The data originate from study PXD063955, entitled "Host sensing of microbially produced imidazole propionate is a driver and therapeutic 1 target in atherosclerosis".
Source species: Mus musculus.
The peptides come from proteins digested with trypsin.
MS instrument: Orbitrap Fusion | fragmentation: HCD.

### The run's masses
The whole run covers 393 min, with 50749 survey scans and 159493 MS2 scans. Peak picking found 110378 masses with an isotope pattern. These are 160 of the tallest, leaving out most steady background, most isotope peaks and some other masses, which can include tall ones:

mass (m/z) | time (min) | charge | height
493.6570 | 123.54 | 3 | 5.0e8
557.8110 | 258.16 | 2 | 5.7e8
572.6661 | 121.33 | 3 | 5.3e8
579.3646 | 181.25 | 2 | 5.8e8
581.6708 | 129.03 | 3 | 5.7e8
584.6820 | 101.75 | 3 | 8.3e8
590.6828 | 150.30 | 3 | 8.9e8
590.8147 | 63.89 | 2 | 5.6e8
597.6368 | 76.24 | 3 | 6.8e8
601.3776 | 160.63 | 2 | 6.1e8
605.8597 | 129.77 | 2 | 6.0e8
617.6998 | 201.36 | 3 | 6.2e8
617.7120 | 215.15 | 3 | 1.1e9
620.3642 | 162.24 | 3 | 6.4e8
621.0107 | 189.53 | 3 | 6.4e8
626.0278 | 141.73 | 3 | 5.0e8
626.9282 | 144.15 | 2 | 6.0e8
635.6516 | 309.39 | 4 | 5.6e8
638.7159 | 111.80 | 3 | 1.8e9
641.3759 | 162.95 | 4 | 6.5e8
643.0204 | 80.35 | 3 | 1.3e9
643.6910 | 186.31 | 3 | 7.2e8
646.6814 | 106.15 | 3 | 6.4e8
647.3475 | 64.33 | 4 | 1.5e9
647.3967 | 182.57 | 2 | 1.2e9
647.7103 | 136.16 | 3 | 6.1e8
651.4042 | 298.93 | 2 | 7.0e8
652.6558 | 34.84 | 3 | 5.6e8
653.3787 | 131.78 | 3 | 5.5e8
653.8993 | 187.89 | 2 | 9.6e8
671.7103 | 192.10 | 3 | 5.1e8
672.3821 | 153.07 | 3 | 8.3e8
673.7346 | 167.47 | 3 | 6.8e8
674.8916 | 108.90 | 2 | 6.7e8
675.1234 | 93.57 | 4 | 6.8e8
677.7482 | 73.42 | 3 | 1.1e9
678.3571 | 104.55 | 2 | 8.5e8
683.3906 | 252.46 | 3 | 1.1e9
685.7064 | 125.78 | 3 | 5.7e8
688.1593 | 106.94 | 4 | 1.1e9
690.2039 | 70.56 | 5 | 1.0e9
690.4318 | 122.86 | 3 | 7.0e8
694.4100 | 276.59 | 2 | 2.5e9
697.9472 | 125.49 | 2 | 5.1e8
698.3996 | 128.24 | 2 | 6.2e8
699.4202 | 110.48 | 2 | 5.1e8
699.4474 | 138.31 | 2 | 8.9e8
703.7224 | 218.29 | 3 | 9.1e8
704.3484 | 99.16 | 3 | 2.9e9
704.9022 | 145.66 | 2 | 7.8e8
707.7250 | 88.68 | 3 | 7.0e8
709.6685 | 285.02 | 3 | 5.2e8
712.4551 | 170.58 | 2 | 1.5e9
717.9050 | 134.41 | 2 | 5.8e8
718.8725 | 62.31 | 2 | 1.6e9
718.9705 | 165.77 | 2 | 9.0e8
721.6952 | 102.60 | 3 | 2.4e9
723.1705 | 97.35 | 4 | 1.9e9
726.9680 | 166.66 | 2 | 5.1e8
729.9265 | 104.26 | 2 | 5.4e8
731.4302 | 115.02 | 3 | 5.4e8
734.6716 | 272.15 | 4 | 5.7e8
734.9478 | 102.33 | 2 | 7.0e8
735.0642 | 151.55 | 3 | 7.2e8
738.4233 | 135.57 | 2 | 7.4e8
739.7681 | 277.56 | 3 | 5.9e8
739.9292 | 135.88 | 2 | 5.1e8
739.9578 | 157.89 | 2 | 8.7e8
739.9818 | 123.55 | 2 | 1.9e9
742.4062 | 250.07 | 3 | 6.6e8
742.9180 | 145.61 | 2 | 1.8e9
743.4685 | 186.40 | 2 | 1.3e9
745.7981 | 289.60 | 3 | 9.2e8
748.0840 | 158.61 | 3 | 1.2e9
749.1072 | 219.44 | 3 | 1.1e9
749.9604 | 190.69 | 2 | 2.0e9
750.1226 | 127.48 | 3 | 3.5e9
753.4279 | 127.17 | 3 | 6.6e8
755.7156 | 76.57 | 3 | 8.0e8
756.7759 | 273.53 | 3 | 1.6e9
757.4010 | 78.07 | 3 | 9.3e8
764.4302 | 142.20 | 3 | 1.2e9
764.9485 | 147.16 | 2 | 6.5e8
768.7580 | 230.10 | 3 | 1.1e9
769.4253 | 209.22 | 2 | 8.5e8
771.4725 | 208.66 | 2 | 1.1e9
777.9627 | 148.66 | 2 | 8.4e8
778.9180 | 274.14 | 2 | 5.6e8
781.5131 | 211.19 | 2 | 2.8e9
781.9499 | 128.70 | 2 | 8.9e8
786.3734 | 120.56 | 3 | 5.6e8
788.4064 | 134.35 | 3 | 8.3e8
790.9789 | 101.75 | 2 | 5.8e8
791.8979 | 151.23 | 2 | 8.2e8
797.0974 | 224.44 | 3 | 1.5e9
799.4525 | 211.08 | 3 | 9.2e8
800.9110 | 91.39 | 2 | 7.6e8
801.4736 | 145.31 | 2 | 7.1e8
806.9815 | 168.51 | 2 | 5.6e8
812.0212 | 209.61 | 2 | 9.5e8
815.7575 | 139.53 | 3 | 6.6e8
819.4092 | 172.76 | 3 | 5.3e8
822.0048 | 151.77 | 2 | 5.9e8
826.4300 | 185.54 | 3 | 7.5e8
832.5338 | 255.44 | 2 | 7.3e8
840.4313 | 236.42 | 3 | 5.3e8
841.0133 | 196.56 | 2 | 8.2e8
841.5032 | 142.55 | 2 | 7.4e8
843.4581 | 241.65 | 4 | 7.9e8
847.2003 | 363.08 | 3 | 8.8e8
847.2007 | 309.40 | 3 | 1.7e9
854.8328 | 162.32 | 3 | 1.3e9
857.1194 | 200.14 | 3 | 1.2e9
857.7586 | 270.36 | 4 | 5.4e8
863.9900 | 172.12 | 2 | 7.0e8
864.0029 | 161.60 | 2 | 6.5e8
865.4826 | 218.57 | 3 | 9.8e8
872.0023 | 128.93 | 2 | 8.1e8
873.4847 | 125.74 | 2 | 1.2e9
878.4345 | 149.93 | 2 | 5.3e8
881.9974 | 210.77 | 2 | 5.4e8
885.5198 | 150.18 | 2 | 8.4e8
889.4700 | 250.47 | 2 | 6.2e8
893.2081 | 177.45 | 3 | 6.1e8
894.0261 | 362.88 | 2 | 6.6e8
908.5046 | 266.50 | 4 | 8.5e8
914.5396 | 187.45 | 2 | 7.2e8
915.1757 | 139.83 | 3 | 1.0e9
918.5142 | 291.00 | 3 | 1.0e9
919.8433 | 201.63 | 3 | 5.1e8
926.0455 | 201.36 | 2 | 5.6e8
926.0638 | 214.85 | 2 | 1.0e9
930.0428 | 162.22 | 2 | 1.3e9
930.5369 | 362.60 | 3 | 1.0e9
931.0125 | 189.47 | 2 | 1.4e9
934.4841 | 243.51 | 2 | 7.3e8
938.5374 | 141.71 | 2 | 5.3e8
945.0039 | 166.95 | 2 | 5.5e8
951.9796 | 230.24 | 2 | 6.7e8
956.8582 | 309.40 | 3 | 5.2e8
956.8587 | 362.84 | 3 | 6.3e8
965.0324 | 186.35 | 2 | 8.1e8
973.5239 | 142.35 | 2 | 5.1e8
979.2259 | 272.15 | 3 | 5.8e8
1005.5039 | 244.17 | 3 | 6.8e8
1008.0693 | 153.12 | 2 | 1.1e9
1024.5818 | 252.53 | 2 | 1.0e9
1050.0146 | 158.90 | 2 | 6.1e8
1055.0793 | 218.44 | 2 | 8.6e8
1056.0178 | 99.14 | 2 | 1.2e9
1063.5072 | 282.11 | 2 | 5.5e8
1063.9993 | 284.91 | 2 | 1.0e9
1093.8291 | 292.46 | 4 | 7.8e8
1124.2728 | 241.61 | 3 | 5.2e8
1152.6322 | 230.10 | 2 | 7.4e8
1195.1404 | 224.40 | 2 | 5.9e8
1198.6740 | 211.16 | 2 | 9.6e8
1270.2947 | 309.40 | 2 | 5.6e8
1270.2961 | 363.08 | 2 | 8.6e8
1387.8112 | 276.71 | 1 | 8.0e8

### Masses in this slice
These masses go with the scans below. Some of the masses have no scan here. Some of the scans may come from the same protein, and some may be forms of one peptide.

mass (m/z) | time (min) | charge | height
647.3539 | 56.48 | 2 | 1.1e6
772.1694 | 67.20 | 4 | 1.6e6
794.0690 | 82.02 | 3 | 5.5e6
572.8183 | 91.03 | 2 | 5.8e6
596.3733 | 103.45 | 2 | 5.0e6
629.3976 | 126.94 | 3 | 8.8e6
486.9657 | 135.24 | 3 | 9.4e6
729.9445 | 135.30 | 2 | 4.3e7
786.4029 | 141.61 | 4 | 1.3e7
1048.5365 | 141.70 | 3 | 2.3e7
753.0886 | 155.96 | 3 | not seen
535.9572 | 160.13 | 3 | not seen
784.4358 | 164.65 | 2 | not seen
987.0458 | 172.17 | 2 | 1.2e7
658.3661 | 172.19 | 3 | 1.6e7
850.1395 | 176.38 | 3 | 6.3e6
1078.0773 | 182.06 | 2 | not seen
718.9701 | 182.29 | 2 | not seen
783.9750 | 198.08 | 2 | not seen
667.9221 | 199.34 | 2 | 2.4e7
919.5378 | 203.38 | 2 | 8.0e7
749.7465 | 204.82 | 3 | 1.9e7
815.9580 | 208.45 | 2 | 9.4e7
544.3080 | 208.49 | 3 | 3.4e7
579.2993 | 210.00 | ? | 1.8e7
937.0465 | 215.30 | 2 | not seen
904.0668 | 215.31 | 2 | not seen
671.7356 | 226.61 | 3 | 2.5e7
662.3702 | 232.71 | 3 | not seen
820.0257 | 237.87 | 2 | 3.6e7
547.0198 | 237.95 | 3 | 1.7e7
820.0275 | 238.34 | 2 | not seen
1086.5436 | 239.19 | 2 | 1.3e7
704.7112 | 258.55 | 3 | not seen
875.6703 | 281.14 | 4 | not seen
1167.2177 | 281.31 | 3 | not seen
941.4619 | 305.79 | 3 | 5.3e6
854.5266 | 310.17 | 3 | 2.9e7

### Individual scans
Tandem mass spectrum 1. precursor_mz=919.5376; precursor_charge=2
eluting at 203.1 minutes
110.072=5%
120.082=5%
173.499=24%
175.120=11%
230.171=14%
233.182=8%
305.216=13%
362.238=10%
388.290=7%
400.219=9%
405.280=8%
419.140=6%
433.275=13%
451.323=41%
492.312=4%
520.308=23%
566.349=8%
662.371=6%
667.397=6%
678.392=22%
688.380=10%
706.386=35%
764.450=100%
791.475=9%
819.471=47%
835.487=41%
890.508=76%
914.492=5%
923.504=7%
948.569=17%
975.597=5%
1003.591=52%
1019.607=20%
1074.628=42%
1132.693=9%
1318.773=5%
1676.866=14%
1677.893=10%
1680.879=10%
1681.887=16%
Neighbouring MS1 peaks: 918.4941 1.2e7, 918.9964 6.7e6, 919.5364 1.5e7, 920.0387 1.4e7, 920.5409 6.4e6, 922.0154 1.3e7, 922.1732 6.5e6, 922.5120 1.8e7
Hits: no reliable match

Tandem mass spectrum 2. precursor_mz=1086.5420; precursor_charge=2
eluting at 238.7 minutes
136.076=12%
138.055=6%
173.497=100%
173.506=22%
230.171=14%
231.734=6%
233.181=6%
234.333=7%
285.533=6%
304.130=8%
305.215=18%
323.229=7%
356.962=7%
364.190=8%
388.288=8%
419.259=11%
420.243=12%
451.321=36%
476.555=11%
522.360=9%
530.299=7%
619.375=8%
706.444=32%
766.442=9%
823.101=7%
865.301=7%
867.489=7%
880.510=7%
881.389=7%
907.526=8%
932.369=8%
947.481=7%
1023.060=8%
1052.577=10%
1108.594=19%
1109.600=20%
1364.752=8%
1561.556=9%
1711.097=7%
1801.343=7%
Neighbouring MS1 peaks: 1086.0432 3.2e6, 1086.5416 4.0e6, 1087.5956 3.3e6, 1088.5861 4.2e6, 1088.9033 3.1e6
Hits: no reliable match

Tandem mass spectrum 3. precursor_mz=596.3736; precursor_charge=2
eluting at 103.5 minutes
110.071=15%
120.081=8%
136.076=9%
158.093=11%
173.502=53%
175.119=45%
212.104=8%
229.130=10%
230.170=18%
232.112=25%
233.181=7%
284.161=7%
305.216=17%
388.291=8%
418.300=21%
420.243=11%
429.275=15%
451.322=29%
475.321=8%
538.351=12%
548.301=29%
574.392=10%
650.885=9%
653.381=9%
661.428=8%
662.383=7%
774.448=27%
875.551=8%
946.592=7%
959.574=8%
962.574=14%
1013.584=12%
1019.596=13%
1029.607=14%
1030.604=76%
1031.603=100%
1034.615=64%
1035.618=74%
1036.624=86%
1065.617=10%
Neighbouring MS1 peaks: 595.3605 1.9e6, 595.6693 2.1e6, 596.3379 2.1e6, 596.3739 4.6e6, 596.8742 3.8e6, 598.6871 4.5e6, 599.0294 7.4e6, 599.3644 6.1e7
Hits:
#1 (tmtpro)-LGVSLTAAR, probability 0.99
Ion assignments:
175.119 → y1+
774.448 → y8+
418.300 → b1+
475.321 → b2+
574.392 → b3+
661.428 → b4+
875.551 → b6+
946.592 → b7+
158.093 → y1-NH3+
229.130 → y2-NH3+
305.216 → intact tag

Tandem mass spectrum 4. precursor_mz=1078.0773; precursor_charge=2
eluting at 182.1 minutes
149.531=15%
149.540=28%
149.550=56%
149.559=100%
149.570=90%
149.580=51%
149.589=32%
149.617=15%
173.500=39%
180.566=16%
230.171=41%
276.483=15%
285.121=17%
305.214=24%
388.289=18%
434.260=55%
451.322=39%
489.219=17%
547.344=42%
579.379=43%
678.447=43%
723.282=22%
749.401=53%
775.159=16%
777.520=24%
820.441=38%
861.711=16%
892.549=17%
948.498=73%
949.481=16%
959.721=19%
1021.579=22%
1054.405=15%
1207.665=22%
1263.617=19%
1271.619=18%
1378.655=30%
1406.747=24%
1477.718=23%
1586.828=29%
Hits:
#1 (tmtpro)-EISDAQWEDVVQK(tmtpro), probability 0.99
Ion assignments:
451.322 → y1+
579.379 → y2+
678.447 → y3+
777.520 → y4+
892.549 → y5+
1021.579 → y6+
1207.665 → y7+
1406.747 → y9+
434.260 → b1+
547.344 → b2+
749.401 → b4+
820.441 → b5+
948.498 → b6+
1263.617 → b8+
1378.655 → b9+
1477.718 → b10+
305.214 → intact tag

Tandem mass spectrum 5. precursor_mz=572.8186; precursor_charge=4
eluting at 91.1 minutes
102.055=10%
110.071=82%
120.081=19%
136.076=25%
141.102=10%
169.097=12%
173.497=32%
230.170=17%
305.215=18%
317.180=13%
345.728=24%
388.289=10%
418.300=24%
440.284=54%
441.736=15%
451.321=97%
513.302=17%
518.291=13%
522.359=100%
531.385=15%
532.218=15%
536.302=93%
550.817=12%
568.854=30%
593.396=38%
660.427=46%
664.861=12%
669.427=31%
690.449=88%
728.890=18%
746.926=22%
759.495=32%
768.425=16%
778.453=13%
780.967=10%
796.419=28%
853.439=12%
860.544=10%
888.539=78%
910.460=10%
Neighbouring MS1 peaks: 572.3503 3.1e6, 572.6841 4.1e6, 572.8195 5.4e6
Hits: none found
Part of the spectrum fits: (tmtpro)-LLEVEHPAAK(tmtpro), 3+, precursor 572.35. Ions: y1+ 451.321, y2+ 522.359, b2+ 531.385, y3+ 593.396, b3+ 660.427, y4+ 690.449, b4+ 759.495, b5+ 888.539

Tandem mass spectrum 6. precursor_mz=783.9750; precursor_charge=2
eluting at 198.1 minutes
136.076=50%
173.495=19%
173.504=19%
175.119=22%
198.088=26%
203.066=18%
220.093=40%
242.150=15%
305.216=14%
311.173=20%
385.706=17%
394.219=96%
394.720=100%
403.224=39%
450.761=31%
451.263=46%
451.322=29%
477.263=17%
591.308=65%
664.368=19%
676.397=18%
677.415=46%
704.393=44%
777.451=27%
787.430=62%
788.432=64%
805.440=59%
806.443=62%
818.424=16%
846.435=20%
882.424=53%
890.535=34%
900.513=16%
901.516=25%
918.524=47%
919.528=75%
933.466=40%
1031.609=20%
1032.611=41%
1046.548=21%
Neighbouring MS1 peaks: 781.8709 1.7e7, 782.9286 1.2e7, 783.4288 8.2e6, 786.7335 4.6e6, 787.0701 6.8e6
Hits:
#1 (tmtpro)-VMELLPEK(tmtpro), probability 0.90
Ion assignments:
451.322 → y1+
677.415 → y3+
664.368 → b3+
777.451 → b4+
890.535 → b5+
305.216 → intact tag

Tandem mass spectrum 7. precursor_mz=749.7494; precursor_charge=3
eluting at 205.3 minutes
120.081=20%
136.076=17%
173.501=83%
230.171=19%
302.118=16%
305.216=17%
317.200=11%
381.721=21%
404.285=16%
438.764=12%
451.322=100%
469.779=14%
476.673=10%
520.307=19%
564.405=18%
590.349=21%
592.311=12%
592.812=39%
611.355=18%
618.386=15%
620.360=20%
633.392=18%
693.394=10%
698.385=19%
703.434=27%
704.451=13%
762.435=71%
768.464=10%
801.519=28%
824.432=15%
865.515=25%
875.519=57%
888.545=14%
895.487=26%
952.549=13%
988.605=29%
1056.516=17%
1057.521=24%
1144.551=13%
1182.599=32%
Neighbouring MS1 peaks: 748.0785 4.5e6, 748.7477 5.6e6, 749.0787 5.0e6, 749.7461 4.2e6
Hits: unidentified
Part of the spectrum fits: (tmtpro)-SQLELLISPTC(cam)SC(cam)K(tmtpro), 3+, precursor 748.75. Ions: y1+ 451.322, b2+ 520.307, y2+ 611.355, b3+ 633.392, y3+ 698.385, b4+ 762.435, b5+ 875.519, b6+ 988.605, y6+ 1056.516

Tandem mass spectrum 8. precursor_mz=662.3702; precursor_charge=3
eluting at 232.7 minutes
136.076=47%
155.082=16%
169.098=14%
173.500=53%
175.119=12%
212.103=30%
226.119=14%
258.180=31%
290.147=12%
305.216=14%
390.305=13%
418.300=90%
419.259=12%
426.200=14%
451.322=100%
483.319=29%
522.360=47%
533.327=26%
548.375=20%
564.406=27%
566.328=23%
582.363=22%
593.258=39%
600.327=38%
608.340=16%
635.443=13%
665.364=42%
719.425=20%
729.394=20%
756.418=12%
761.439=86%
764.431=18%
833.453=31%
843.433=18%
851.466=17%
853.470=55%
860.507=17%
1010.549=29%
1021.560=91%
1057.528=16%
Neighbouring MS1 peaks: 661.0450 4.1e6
Hits:
#1 (tmtpro)-TMAGVSLPAPGVPAWAR, probability 0.99
Ion assignments:
175.119 → y1+
600.327 → y5+
756.418 → y7+
853.470 → y8+
1021.560 → y10+
608.340 → b3+
665.364 → b4+
764.431 → b5+
851.466 → b6+
833.453 → b6-H2O+
226.119 → APG internal
305.216 → intact tag

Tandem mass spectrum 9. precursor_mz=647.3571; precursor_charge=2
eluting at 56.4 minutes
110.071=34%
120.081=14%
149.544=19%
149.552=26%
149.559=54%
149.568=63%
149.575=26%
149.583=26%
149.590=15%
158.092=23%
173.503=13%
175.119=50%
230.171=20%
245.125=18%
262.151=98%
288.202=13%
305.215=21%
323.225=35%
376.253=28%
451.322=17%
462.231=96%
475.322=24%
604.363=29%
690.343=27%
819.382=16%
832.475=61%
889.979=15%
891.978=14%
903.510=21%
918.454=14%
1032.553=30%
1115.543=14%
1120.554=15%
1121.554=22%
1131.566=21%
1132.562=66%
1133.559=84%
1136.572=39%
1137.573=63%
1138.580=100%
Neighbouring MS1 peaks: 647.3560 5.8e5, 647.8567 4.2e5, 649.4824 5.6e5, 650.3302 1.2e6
Hits:
#1 (tmtpro)-AVELDAESR, probability 0.90
Ion assignments:
175.119 → y1+
262.151 → y2+
462.231 → y4+
690.343 → y6+
819.382 → y7+
918.454 → y8+
376.253 → b1+
475.322 → b2+
604.363 → b3+
832.475 → b5+
903.510 → b6+
1032.553 → b7+
158.092 → y1-NH3+
245.125 → y2-NH3+
305.215 → intact tag

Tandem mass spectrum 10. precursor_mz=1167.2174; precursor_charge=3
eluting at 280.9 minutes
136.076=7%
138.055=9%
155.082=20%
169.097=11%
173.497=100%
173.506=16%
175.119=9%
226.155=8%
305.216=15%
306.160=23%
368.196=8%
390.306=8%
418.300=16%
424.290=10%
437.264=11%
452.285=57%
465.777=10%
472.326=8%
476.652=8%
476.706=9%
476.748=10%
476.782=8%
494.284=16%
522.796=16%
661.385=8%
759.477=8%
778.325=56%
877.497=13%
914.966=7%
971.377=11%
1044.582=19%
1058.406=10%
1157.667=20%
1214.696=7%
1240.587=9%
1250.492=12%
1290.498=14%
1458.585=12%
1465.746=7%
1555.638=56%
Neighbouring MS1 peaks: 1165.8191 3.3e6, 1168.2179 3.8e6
Hits:
#1 (tmtpro)-FPPLGGGGGIGYEANPGVPPATMSGSMMGSDMR, probability 0.90
Ion assignments:
175.119 → y1+
306.160 → y2+
971.377 → y9+
1058.406 → y10+
1290.498 → y12+
1458.585 → y14+
1555.638 → y15+
778.325 → y15++
452.285 → b1+
759.477 → b4+
1044.582 → b9+
1157.667 → b10+
1214.696 → b11+
424.290 → a1+
155.082 → PG internal
169.097 → PA internal
368.196 → NPGV internal
136.076 → immonium Y
305.216 → intact tag

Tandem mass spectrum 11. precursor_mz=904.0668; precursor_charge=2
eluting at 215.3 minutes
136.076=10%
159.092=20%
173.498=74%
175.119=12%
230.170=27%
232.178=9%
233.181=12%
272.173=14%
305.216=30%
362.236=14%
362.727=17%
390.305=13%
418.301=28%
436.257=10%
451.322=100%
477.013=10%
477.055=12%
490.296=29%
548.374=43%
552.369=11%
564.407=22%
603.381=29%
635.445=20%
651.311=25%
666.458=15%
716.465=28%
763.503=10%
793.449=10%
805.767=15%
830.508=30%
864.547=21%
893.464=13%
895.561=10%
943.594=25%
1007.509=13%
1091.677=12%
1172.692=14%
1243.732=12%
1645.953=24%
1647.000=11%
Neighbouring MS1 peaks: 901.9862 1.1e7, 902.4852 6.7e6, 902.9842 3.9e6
Hits:
#1 (tmtpro)-GQILNLTQALK(tmtpro), probability 0.99
Ion assignments:
451.322 → y1+
564.407 → y2+
635.445 → y3+
763.503 → y4+
864.547 → y5+
1091.677 → y7+
362.236 → b1+
490.296 → b2+
603.381 → b3+
716.465 → b4+
830.508 → b5+
943.594 → b6+
1172.692 → b8+
1243.732 → b9+
895.561 → parent-NH3++
305.216 → intact tag

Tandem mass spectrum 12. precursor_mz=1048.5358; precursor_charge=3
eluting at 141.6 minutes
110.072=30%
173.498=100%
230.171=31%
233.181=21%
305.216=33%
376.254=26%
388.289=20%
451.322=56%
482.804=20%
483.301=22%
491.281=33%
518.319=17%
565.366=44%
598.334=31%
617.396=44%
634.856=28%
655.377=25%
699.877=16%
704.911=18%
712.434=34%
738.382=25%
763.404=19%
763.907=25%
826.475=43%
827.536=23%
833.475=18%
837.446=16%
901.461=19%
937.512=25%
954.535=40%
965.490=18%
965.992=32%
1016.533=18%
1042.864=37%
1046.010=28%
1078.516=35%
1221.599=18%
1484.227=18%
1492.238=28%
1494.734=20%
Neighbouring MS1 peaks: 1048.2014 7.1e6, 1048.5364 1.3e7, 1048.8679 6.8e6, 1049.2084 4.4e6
Hits:
#1 (tmtpro)-ADETK(tmtpro)DEQFEQC(cam)VQNFNK(tmtpro) with an M+1 precursor, probability 0.90
Ion assignments:
451.322 → y1+
565.366 → y2+
712.434 → y3+
826.475 → y4+
954.535 → y5+
376.254 → b1+
491.281 → b2+
634.856 → b6++
763.404 → b8++
901.461 → b10++
965.490 → b11++
937.512 → y5-NH3+
305.216 → intact tag
763.907 → b8++ isotope
965.992 → b11++ isotope

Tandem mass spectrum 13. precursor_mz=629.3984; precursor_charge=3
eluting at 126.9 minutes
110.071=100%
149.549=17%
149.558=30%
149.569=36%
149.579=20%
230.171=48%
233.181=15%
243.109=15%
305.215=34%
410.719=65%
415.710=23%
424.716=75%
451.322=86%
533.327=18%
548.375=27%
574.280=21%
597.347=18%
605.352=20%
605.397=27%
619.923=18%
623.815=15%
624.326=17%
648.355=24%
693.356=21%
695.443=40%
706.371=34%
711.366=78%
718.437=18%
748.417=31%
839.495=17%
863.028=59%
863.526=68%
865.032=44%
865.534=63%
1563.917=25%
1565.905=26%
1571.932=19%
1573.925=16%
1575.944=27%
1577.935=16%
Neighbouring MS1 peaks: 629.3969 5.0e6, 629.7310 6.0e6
Hits:
#1 (tmtpro)-LDDK(tmtpro)ELLK(tmtpro), probability 0.90
Ion assignments:
451.322 → y1+
619.923 → y5++
533.327 → b2+
648.355 → b3+
605.352 → b5++
718.437 → b7++
305.215 → intact tag

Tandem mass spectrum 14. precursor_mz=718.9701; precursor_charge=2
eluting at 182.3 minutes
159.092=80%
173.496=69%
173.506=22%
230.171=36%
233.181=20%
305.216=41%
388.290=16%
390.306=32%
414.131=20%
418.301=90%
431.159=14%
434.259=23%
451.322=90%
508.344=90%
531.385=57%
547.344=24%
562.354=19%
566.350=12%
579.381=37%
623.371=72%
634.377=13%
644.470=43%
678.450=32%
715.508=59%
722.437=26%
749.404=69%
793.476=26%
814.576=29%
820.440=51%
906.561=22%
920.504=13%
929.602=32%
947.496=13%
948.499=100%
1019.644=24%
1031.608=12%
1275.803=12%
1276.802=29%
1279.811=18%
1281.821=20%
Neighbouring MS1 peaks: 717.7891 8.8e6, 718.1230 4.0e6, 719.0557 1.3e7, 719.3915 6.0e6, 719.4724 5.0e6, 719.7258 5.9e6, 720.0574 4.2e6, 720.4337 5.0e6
Hits:
#1 (tmtpro)-ILLAVN(deam)GK(tmtpro), probability 0.50
#2 (tmtpro)-IILAVN(deam)GK(tmtpro), probability 0.50
I/L variants: identical fragment masses.
Ion assignments for the leading candidate:
451.322 → y1+
508.344 → y2+
623.371 → y3+
722.437 → y4+
793.476 → y5+
906.561 → y6+
1019.644 → y7+
418.301 → b1+
531.385 → b2+
644.470 → b3+
715.508 → b4+
814.576 → b5+
929.602 → b6+
390.306 → a1+
305.216 → intact tag

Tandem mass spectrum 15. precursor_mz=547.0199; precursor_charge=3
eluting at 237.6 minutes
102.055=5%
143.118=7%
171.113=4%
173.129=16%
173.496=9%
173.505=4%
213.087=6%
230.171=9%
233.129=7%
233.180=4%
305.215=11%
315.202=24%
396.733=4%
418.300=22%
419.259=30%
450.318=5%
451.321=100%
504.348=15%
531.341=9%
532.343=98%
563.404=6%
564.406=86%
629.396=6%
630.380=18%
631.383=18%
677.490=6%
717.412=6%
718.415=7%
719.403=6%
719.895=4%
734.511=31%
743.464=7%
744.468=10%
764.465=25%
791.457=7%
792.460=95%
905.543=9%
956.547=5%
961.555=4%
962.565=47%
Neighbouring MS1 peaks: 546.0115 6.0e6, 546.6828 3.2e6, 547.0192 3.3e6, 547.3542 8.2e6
Hits:
#1 (tmtpro)-M(ox)LNLLGILK(tmtpro), probability 0.95
Ion assignments:
451.321 → y1+
564.406 → y2+
677.490 → y3+
734.511 → y4+
792.460 → b4+
905.543 → b5+
962.565 → b6+
764.465 → a4+
143.118 → LG-CO internal
171.113 → LG internal
305.215 → intact tag

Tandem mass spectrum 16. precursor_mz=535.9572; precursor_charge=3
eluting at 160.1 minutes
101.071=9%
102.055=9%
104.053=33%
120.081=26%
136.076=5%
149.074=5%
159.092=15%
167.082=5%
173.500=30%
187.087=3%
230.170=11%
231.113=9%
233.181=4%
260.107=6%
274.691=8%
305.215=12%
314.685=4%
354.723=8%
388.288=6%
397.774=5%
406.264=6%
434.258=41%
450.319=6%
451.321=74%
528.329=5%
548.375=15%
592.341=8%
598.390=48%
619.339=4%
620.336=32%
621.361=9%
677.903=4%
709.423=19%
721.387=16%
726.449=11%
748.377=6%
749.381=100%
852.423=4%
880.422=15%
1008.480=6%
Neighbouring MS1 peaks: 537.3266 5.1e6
Hits:
#1 (tmtpro)-EWEMQFK(tmtpro), probability 0.99
Ion assignments:
451.321 → y1+
598.390 → y2+
726.449 → y3+
434.258 → b1+
620.336 → b2+
749.381 → b3+
880.422 → b4+
1008.480 → b5+
709.423 → y3-NH3+
406.264 → a1+
592.341 → a2+
721.387 → a3+
852.423 → a4+
260.107 → MQ internal
101.071 → immonium Q
102.055 → immonium E
104.053 → immonium M
120.081 → immonium F
159.092 → immonium W
305.215 → intact tag

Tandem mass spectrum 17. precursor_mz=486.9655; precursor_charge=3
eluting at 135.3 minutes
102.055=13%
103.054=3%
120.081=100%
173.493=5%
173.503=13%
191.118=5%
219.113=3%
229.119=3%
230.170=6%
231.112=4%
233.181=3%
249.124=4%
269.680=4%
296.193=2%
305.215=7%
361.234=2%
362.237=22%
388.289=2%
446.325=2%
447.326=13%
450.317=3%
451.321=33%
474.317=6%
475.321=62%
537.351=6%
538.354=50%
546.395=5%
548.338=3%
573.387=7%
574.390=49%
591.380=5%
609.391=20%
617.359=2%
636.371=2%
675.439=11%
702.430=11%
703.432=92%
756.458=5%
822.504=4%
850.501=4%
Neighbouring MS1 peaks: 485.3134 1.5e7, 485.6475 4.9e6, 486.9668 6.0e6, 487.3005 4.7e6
Hits:
#1 (tmtpro)-GIVEFASK(tmtpro), probability 0.99
Ion assignments:
451.321 → y1+
538.354 → y2+
269.680 → y2++
609.391 → y3+
756.458 → y4+
362.237 → b1+
475.321 → b2+
574.390 → b3+
703.432 → b4+
850.501 → b5+
591.380 → y3-H2O+
296.193 → y3-H2O++
447.326 → a2+
546.395 → a3+
675.439 → a4+
822.504 → a5+
191.118 → FA-CO internal
219.113 → FA internal
229.119 → VE internal
102.055 → immonium E
120.081 → immonium F
305.215 → intact tag

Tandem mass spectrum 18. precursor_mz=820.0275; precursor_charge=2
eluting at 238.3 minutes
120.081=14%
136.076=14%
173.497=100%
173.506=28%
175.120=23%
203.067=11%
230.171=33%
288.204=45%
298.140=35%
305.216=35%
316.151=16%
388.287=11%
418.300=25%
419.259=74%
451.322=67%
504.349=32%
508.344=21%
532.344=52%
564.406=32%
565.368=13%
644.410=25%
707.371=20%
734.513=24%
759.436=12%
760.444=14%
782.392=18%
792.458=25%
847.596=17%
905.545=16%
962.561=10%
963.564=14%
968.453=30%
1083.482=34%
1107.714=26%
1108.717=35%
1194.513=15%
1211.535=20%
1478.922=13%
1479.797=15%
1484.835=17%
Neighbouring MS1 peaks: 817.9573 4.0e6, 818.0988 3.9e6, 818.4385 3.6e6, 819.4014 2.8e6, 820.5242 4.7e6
Same neutral mass as scan 15, in a different charge state. Shared peaks include scan 15's b4+, b5+, b6+, y1+, y2+ and y4+.
Hits:
#1 (tmtpro)-M(ox)LNLLGILK(tmtpro), probability 0.98
Ion assignments:
451.322 → y1+
564.406 → y2+
734.513 → y4+
847.596 → y5+
792.458 → b4+
905.545 → b5+
962.561 → b6+
305.216 → intact tag

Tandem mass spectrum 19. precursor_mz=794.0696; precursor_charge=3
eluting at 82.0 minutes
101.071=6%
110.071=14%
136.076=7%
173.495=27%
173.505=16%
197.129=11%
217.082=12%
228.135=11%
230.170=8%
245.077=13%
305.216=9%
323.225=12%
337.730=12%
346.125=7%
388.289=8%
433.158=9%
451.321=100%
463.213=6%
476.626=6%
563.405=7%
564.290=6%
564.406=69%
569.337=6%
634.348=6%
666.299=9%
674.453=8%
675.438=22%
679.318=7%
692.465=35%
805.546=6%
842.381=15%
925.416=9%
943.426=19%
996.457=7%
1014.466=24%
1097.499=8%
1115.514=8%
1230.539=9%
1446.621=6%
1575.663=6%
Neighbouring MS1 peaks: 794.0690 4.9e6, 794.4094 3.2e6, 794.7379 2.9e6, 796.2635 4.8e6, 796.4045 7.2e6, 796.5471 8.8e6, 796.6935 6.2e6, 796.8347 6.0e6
Hits:
#1 VQAQHDYTATDTDELQLK(tmtpro), probability 0.99
Ion assignments:
451.321 → y1+
564.406 → y2+
692.465 → y3+
805.546 → y4+
228.135 → b2+
564.290 → b5+
679.318 → b6+
842.381 → b7+
943.426 → b8+
1014.466 → b9+
1115.514 → b10+
1230.539 → b11+
666.299 → b12++
1446.621 → b13+
1575.663 → b14+
674.453 → y3-H2O+
675.438 → y3-NH3+
925.416 → b8-H2O+
463.213 → b8-H2O++
996.457 → b9-H2O+
1097.499 → b10-H2O+
217.082 → TD internal
245.077 → DE internal
346.125 → TDE internal
433.158 → TDTD internal
101.071 → immonium Q
110.071 → immonium H
136.076 → immonium Y
305.216 → intact tag

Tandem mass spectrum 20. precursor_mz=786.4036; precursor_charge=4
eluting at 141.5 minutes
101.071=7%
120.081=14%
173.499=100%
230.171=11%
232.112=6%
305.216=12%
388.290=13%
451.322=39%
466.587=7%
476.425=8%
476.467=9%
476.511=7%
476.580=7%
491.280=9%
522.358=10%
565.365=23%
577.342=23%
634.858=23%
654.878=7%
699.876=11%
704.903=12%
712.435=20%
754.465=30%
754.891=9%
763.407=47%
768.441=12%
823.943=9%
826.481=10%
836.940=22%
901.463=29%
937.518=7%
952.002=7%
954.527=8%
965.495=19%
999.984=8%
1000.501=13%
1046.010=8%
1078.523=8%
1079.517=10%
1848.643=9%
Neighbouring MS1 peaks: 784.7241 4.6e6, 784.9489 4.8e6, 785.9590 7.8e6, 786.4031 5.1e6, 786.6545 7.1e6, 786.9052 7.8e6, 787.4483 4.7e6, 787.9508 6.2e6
Hits:
#1 (tmtpro)-ADETK(tmtpro)DEQFEQC(cam)VQNFNK(tmtpro), probability 0.99
Ion assignments:
451.322 → y1+
565.365 → y2+
712.435 → y3+
826.481 → y4+
954.527 → y5+
491.280 → b2+
577.342 → b5++
634.858 → b6++
763.407 → b8++
836.940 → b9++
901.463 → b10++
965.495 → b11++
937.518 → y5-NH3+
754.891 → b8-NH3++
101.071 → immonium Q
120.081 → immonium F
305.216 → intact tag

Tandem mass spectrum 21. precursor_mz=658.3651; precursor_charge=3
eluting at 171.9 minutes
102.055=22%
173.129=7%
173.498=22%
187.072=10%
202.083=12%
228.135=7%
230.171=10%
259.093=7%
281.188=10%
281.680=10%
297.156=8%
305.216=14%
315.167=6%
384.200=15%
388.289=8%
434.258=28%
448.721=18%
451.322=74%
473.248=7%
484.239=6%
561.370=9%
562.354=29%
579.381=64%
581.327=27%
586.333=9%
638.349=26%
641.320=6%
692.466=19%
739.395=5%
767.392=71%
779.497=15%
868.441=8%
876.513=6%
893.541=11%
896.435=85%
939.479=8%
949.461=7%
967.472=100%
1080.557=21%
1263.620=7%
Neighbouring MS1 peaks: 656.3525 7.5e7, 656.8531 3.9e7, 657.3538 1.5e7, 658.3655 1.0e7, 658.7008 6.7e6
Hits:
#1 (tmtpro)-EFGEEALNSLQK(tmtpro), probability 0.99
Ion assignments:
451.322 → y1+
579.381 → y2+
692.466 → y3+
779.497 → y4+
893.541 → y5+
434.258 → b1+
581.327 → b2+
638.349 → b3+
767.392 → b4+
896.435 → b5+
967.472 → b6+
1080.557 → b7+
561.370 → y2-H2O+
562.354 → y2-NH3+
281.680 → y2-NH3++
876.513 → y5-NH3+
949.461 → b6-H2O+
1263.620 → b9-H2O+
739.395 → a4+
868.441 → a5+
939.479 → a6+
187.072 → GE internal
202.083 → NS internal
228.135 → LN internal
259.093 → EE internal
297.156 → LNS-H2O internal
315.167 → LNS internal
102.055 → immonium E
305.216 → intact tag

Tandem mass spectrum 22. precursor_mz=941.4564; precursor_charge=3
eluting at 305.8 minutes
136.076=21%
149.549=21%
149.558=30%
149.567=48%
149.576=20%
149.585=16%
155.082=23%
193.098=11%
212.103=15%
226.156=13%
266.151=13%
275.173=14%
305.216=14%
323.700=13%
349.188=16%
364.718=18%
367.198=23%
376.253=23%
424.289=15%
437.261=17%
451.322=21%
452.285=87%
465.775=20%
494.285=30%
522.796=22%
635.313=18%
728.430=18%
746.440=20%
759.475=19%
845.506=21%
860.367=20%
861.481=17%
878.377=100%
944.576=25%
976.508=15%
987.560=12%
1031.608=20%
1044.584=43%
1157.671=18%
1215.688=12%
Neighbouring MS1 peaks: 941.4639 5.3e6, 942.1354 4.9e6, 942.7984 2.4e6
Compared with scan 10, this peptide measures about 677.28 Da lighter. Shared peaks include that scan's b1+, b4+, b9+ and b10+.
Hits:
#1 (tmtpro)-FPPLGGGGGIGYEANPGVPPATMSGSM, probability 0.60
#2 anything else, probability 0.40
Ion assignments:
878.377 → y9+
452.285 → b1+
759.475 → b4+
987.560 → b8+
1044.584 → b9+
1157.671 → b10+
860.367 → y9-H2O+
424.289 → a1+
266.151 → PPA internal
367.198 → PPAT internal
136.076 → immonium Y
305.216 → intact tag

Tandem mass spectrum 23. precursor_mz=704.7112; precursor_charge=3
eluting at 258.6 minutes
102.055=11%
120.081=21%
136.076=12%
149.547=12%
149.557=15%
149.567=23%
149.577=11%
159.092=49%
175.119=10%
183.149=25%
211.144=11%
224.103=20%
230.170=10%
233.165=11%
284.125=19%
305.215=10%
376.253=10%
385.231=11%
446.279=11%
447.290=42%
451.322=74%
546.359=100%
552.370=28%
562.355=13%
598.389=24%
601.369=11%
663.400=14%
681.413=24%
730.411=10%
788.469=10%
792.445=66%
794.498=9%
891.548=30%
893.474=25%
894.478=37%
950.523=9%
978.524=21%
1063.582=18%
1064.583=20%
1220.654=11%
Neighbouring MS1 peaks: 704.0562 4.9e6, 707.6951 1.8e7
Hits:
#1 LFVGNLPADITEDEFK(tmtpro), probability 0.60
#2 anything else, probability 0.40
Ion assignments:
451.322 → y1+
598.389 → y2+
233.165 → a2+
102.055 → immonium E
120.081 → immonium F
305.215 → intact tag

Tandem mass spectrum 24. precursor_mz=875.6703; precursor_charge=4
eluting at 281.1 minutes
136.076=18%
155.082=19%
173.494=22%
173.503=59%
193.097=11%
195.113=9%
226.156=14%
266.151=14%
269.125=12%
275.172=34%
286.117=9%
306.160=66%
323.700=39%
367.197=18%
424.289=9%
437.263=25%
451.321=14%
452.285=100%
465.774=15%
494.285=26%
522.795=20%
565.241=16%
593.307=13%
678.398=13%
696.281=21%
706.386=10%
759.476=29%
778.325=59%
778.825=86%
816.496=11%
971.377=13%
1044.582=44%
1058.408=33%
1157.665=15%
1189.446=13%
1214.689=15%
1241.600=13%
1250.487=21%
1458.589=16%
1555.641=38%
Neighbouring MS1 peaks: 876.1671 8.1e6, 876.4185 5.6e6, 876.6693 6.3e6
The same neutral mass as scan 10, at another charge and at about the same time. Recurring here: that scan's b10+, b11+, y2+, y9+, y10+, y14+, y15+ and y15++.
Hits:
#1 (tmtpro)-FPPLGGGGGIGYEANPGVPPATMSGSMMGSDMR, probability 0.90
Ion assignments:
306.160 → y2+
565.241 → y5+
696.281 → y6+
971.377 → y9+
1058.408 → y10+
1189.446 → y11+
1458.589 → y14+
1555.641 → y15+
778.325 → y15++
452.285 → b1+
759.476 → b4+
816.496 → b5+
1044.582 → b9+
1157.665 → b10+
1214.689 → b11+
424.289 → a1+
155.082 → PG internal
195.113 → PP internal
266.151 → PPA internal
269.125 → NPG internal
367.197 → PPAT internal
136.076 → immonium Y
778.825 → y15++ isotope

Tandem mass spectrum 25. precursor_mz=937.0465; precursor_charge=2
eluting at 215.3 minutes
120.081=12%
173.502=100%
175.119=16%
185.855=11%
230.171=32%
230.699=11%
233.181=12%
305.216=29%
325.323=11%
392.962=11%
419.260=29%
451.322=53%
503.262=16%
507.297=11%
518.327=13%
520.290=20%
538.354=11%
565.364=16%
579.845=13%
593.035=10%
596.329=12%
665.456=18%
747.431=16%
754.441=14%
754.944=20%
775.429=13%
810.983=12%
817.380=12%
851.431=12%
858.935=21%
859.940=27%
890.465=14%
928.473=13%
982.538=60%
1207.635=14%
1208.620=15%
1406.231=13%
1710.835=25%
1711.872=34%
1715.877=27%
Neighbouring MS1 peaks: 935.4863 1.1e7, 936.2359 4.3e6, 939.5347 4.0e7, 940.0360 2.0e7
Hits:
#1 (tmtpro)-NVTQTLMDTLK(tmtpro) with an M+1 precursor, probability 0.99
Ion assignments:
451.322 → y1+
665.456 → y3+
419.260 → b1+
518.327 → b2+
747.431 → b4+
1207.635 → b8+
305.216 → intact tag

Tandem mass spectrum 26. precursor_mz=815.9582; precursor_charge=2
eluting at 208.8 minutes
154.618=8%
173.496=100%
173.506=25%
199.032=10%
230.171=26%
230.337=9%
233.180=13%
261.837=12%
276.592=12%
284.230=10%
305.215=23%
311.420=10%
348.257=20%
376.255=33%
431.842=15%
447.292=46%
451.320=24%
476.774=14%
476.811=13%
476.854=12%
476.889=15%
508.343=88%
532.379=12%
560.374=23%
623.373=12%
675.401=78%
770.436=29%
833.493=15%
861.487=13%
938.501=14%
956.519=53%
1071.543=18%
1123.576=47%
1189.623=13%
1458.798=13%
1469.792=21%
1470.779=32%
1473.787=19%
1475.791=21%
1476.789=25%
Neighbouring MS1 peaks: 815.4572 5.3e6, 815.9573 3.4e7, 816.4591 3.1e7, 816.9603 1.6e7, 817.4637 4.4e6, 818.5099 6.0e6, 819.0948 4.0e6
Hits:
#1 (tmtpro)-AAIDWFDGK(tmtpro), probability 0.99
Ion assignments:
451.320 → y1+
508.343 → y2+
623.373 → y3+
770.436 → y4+
956.519 → y5+
1071.543 → y6+
376.255 → b1+
447.292 → b2+
560.374 → b3+
675.401 → b4+
861.487 → b5+
1123.576 → b7+
938.501 → y5-H2O+
348.257 → a1+
532.379 → a3+
305.215 → intact tag

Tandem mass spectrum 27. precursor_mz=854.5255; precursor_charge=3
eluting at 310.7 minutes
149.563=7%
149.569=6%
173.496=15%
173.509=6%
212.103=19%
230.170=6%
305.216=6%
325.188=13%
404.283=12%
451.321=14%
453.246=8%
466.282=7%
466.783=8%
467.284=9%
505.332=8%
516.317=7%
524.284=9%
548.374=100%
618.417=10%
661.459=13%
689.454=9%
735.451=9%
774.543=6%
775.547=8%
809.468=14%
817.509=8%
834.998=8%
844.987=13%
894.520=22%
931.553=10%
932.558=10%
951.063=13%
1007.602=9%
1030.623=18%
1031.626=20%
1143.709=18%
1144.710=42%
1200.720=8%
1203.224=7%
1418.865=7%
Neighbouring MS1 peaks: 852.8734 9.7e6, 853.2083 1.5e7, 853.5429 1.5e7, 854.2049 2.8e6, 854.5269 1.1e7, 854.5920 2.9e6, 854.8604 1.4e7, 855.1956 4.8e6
Hits:
#1 (tmtpro)-VPFSQEIK(tmtpro)DLILPK(tmtpro), carrying a sodium ion in place of a proton (+21.982 Da) at an undetermined site, probability 0.40
#2 anything else, probability 0.60
Ion assignments:
451.321 → y1+
548.374 → y2+
661.459 → y3+
774.543 → y4+
404.283 → b1+
894.520 → b10++
951.063 → b11++
1007.602 → b12++
305.216 → intact tag

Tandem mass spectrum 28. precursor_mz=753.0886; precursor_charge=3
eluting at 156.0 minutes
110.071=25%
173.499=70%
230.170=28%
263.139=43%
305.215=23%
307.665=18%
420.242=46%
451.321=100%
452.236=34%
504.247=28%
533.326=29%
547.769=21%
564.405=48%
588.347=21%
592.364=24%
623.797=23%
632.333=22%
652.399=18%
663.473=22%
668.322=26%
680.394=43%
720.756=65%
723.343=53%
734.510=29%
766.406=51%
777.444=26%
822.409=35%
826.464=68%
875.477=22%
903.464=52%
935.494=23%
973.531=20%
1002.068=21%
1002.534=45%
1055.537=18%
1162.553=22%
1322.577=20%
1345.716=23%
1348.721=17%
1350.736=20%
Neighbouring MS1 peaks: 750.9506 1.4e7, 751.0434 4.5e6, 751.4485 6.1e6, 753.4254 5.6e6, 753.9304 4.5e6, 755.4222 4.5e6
Hits:
#1 (tmtpro)-SSLGQDSDSTAAVAVLK(tmtpro), probability 0.90
Ion assignments:
451.321 → y1+
564.405 → y2+
663.473 → y3+
734.510 → y4+
592.364 → b3+
777.444 → b5+
305.215 → intact tag
Looks chimeric with: (tmtpro)-DLFPYDK(tmtpro), 2+, precursor 753.43. Ions: b2+ 533.326, b3+ 680.394, y4+ 826.464, y5+ 973.531, b6+ 1055.537

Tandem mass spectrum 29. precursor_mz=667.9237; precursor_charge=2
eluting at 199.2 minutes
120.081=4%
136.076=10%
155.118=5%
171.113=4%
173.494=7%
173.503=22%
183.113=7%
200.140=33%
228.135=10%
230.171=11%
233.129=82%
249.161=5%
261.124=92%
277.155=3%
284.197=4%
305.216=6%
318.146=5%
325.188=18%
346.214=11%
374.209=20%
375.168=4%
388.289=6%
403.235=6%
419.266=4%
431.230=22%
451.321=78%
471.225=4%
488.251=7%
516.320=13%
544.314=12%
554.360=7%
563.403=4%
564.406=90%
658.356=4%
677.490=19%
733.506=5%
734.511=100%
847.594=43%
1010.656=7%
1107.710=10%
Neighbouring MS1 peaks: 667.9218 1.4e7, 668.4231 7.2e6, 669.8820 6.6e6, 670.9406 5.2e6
Compared with scan 15, the neutral mass is about 304.21 Da lighter. Recurring here: scan 15's y1+, y2+, y3+ and y4+. Shifted by that mass: that scan's b4+ to 488.251, b6+ to 658.356.
Hits:
#1 M(ox)LNLLGILK(tmtpro), probability 0.99
Ion assignments:
451.321 → y1+
564.406 → y2+
677.490 → y3+
734.511 → y4+
847.594 → y5+
261.124 → b2+
375.168 → b3+
488.251 → b4+
658.356 → b6+
471.225 → b4-NH3+
233.129 → a2+
171.113 → LG internal
200.140 → LN-CO internal
228.135 → LN internal
284.197 → LLG internal
305.216 → intact tag

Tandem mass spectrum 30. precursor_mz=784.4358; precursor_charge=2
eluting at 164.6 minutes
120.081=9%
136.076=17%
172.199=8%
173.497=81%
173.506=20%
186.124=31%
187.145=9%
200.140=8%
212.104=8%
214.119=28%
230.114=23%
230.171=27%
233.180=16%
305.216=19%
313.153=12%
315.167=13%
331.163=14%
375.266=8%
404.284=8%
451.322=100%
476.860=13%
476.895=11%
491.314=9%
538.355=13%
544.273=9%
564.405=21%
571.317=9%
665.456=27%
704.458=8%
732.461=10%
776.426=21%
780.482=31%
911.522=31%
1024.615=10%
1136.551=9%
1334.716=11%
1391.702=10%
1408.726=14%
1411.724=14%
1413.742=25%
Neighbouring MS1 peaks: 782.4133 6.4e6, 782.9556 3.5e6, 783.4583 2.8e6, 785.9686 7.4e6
Hits:
#1 NVTQTLMDTLK(tmtpro), probability 0.99
Ion assignments:
451.322 → y1+
564.405 → y2+
665.456 → y3+
780.482 → y4+
911.522 → y5+
1024.615 → y6+
214.119 → b2+
315.167 → b3+
544.273 → b5+
186.124 → a2+
313.153 → TQT-H2O internal
331.163 → TQT internal
305.216 → intact tag

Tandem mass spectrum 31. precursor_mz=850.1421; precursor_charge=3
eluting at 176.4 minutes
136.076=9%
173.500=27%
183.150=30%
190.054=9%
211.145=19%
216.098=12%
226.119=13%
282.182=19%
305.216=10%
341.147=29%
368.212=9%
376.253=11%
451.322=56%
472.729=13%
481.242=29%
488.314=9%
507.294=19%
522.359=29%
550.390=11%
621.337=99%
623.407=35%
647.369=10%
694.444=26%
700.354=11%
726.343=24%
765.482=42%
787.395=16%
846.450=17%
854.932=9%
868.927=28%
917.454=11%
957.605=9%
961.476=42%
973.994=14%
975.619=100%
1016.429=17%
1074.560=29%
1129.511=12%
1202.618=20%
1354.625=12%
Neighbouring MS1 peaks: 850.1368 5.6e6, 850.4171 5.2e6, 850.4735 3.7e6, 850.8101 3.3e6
Hits:
#1 (tmtpro)-AMNPQDLQNTGVPIAATAK(tmtpro), probability 0.99
Ion assignments:
451.322 → y1+
522.359 → y2+
623.407 → y3+
694.444 → y4+
765.482 → y5+
975.619 → y7+
488.314 → y7++
376.253 → b1+
507.294 → b2+
621.337 → b3+
846.450 → b5+
961.476 → b6+
1074.560 → b7+
1202.618 → b8+
957.605 → y7-H2O+
183.150 → PI-CO internal
211.145 → PI internal
216.098 → NT internal
226.119 → PQ internal
282.182 → PIA internal
341.147 → PQD internal
305.216 → intact tag

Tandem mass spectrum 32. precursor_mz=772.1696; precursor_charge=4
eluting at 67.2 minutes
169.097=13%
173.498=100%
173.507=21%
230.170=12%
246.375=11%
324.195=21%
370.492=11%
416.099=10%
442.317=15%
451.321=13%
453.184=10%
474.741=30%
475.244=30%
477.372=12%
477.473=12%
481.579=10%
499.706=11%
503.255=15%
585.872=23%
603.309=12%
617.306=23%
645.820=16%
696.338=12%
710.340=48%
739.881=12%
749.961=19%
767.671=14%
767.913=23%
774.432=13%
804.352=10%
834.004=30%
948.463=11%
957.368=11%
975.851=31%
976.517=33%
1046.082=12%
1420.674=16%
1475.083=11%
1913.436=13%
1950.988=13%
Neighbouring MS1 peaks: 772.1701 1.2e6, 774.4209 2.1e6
Hits:
#1 (tmtpro)-RADGEDGVEGEPASLQTADK(tmtpro)K(tmtpro), probability 0.99
Ion assignments:
451.321 → y1+
442.317 → y2++
585.872 → y5++
749.961 → y8++
834.004 → y10++
324.195 → b3++
948.463 → b6+
474.741 → b6++
503.255 → b7++
617.306 → b9++
645.820 → b10++
710.340 → b11++
767.671 → parent-H2O++++
767.913 → parent-NH3++++
475.244 → b6++ isotope

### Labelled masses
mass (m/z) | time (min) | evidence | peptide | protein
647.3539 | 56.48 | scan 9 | (tmtpro)-AVELDAESR | Mitd1
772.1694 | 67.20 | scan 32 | (tmtpro)-RADGEDGVEGEPASLQTADK(tmtpro)K(tmtpro) | Rsf1
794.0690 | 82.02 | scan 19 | VQAQHDYTATDTDELQLK(tmtpro) | Bin1
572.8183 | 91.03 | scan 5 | unassigned | -
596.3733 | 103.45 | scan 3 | (tmtpro)-LGVSLTAAR | Elp6
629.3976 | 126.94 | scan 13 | (tmtpro)-LDDK(tmtpro)ELLK(tmtpro) | Rab3gap2
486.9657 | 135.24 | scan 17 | (tmtpro)-GIVEFASK(tmtpro) | Sfpq
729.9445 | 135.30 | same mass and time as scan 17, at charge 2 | (tmtpro)-GIVEFASK(tmtpro) | Sfpq
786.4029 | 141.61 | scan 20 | (tmtpro)-ADETK(tmtpro)DEQFEQC(cam)VQNFNK(tmtpro) | Bin1
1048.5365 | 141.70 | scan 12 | (tmtpro)-ADETK(tmtpro)DEQFEQC(cam)VQNFNK(tmtpro) with an M+1 precursor | Bin1
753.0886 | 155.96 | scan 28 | (tmtpro)-SSLGQDSDSTAAVAVLK(tmtpro) | Mitd1
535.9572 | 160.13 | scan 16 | (tmtpro)-EWEMQFK(tmtpro) | Pgrmc2
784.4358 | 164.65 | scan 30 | NVTQTLMDTLK(tmtpro) | Rab3gap2
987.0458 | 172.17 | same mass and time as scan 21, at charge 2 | (tmtpro)-EFGEEALNSLQK(tmtpro) | Nudt9
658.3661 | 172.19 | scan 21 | (tmtpro)-EFGEEALNSLQK(tmtpro) | Nudt9
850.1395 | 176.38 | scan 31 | (tmtpro)-AMNPQDLQNTGVPIAATAK(tmtpro) | Rab3gap2
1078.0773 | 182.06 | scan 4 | (tmtpro)-EISDAQWEDVVQK(tmtpro) | Mea1
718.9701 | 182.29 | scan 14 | (tmtpro)-ILLAVN(deam)GK(tmtpro) (I or L uncertain) | Pgrmc2 (or a close relative)
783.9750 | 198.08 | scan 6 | (tmtpro)-VMELLPEK(tmtpro) | Rab3gap2
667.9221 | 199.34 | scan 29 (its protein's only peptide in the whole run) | M(ox)LNLLGILK(tmtpro) | Ift81 (rests on one peptide)
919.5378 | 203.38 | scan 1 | unassigned | -
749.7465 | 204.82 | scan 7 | unassigned | -
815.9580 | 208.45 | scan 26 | (tmtpro)-AAIDWFDGK(tmtpro) | Fus
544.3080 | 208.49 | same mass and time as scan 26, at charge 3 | (tmtpro)-AAIDWFDGK(tmtpro) | Fus
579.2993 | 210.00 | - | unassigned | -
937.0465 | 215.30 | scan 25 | (tmtpro)-NVTQTLMDTLK(tmtpro) with an M+1 precursor | Rab3gap2
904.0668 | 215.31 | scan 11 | (tmtpro)-GQILNLTQALK(tmtpro) | Pi4k2a
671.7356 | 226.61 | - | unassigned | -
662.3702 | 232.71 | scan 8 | (tmtpro)-TMAGVSLPAPGVPAWAR | Mea1
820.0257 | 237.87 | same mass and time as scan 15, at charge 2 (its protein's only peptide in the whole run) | (tmtpro)-M(ox)LNLLGILK(tmtpro) | Ift81 (rests on one peptide)
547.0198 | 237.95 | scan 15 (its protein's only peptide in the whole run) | (tmtpro)-M(ox)LNLLGILK(tmtpro) | Ift81 (rests on one peptide)
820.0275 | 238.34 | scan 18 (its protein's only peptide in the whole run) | (tmtpro)-M(ox)LNLLGILK(tmtpro) | Ift81 (rests on one peptide)
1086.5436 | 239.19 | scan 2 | unassigned | -
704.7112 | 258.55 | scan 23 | LFVGNLPADITEDEFK(tmtpro) (uncertain) | Sfpq, if the peptide is right
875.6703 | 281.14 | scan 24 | (tmtpro)-FPPLGGGGGIGYEANPGVPPATMSGSMMGSDMR | Sfpq
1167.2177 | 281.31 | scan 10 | (tmtpro)-FPPLGGGGGIGYEANPGVPPATMSGSMMGSDMR | Sfpq
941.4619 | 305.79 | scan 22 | (tmtpro)-FPPLGGGGGIGYEANPGVPPATMSGSM (uncertain) | Sfpq, if the peptide is right
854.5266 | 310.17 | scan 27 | (tmtpro)-VPFSQEIK(tmtpro)DLILPK(tmtpro), carrying a sodium ion in place of a proton (+21.982 Da) at an undetermined site (only a guess) | Pi4k2a, if the peptide is right

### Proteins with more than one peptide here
- Scans 4 and 8: 2 peptides of Male-enhanced antigen 1 (Mea1, Q64327). These scans cover residues 133-162 of its 174 residues.
- Scans 6, 13, 25, 30 and 31: 4 peptides of Rab3 GTPase-activating protein non-catalytic subunit (Rab3gap2, Q8BMG7). These scans cover residues 609-619, 672-679, 1316-1334 and 1339-1346 of its 1366 residues.
- Scans 9 and 28: 2 peptides of MIT domain-containing protein 1 (Mitd1, Q8VDV8). These scans cover residues 4-20 and 22-30 of its 249 residues.
- Scans 10, 17 and 24: 2 peptides of Splicing factor, proline- and glutamine-rich (Sfpq, Q8VIJ6). These scans cover residues 406-413 and 623-655 of its 699 residues. Scans 22 and 23 may belong here too.
- Scans 12, 19 and 20: 2 peptides of Myc box-dependent-interacting protein 1 (Bin1, O08539). These scans cover residues 36-53 and 520-537 of its 588 residues.
- Scans 14 and 16: 2 peptides of Membrane-associated progesterone receptor component 2 (Pgrmc2, Q80UU9). These scans cover residues 113-120 and 179-185 of its 217 residues. 1 of the peptides could also come from a close relative.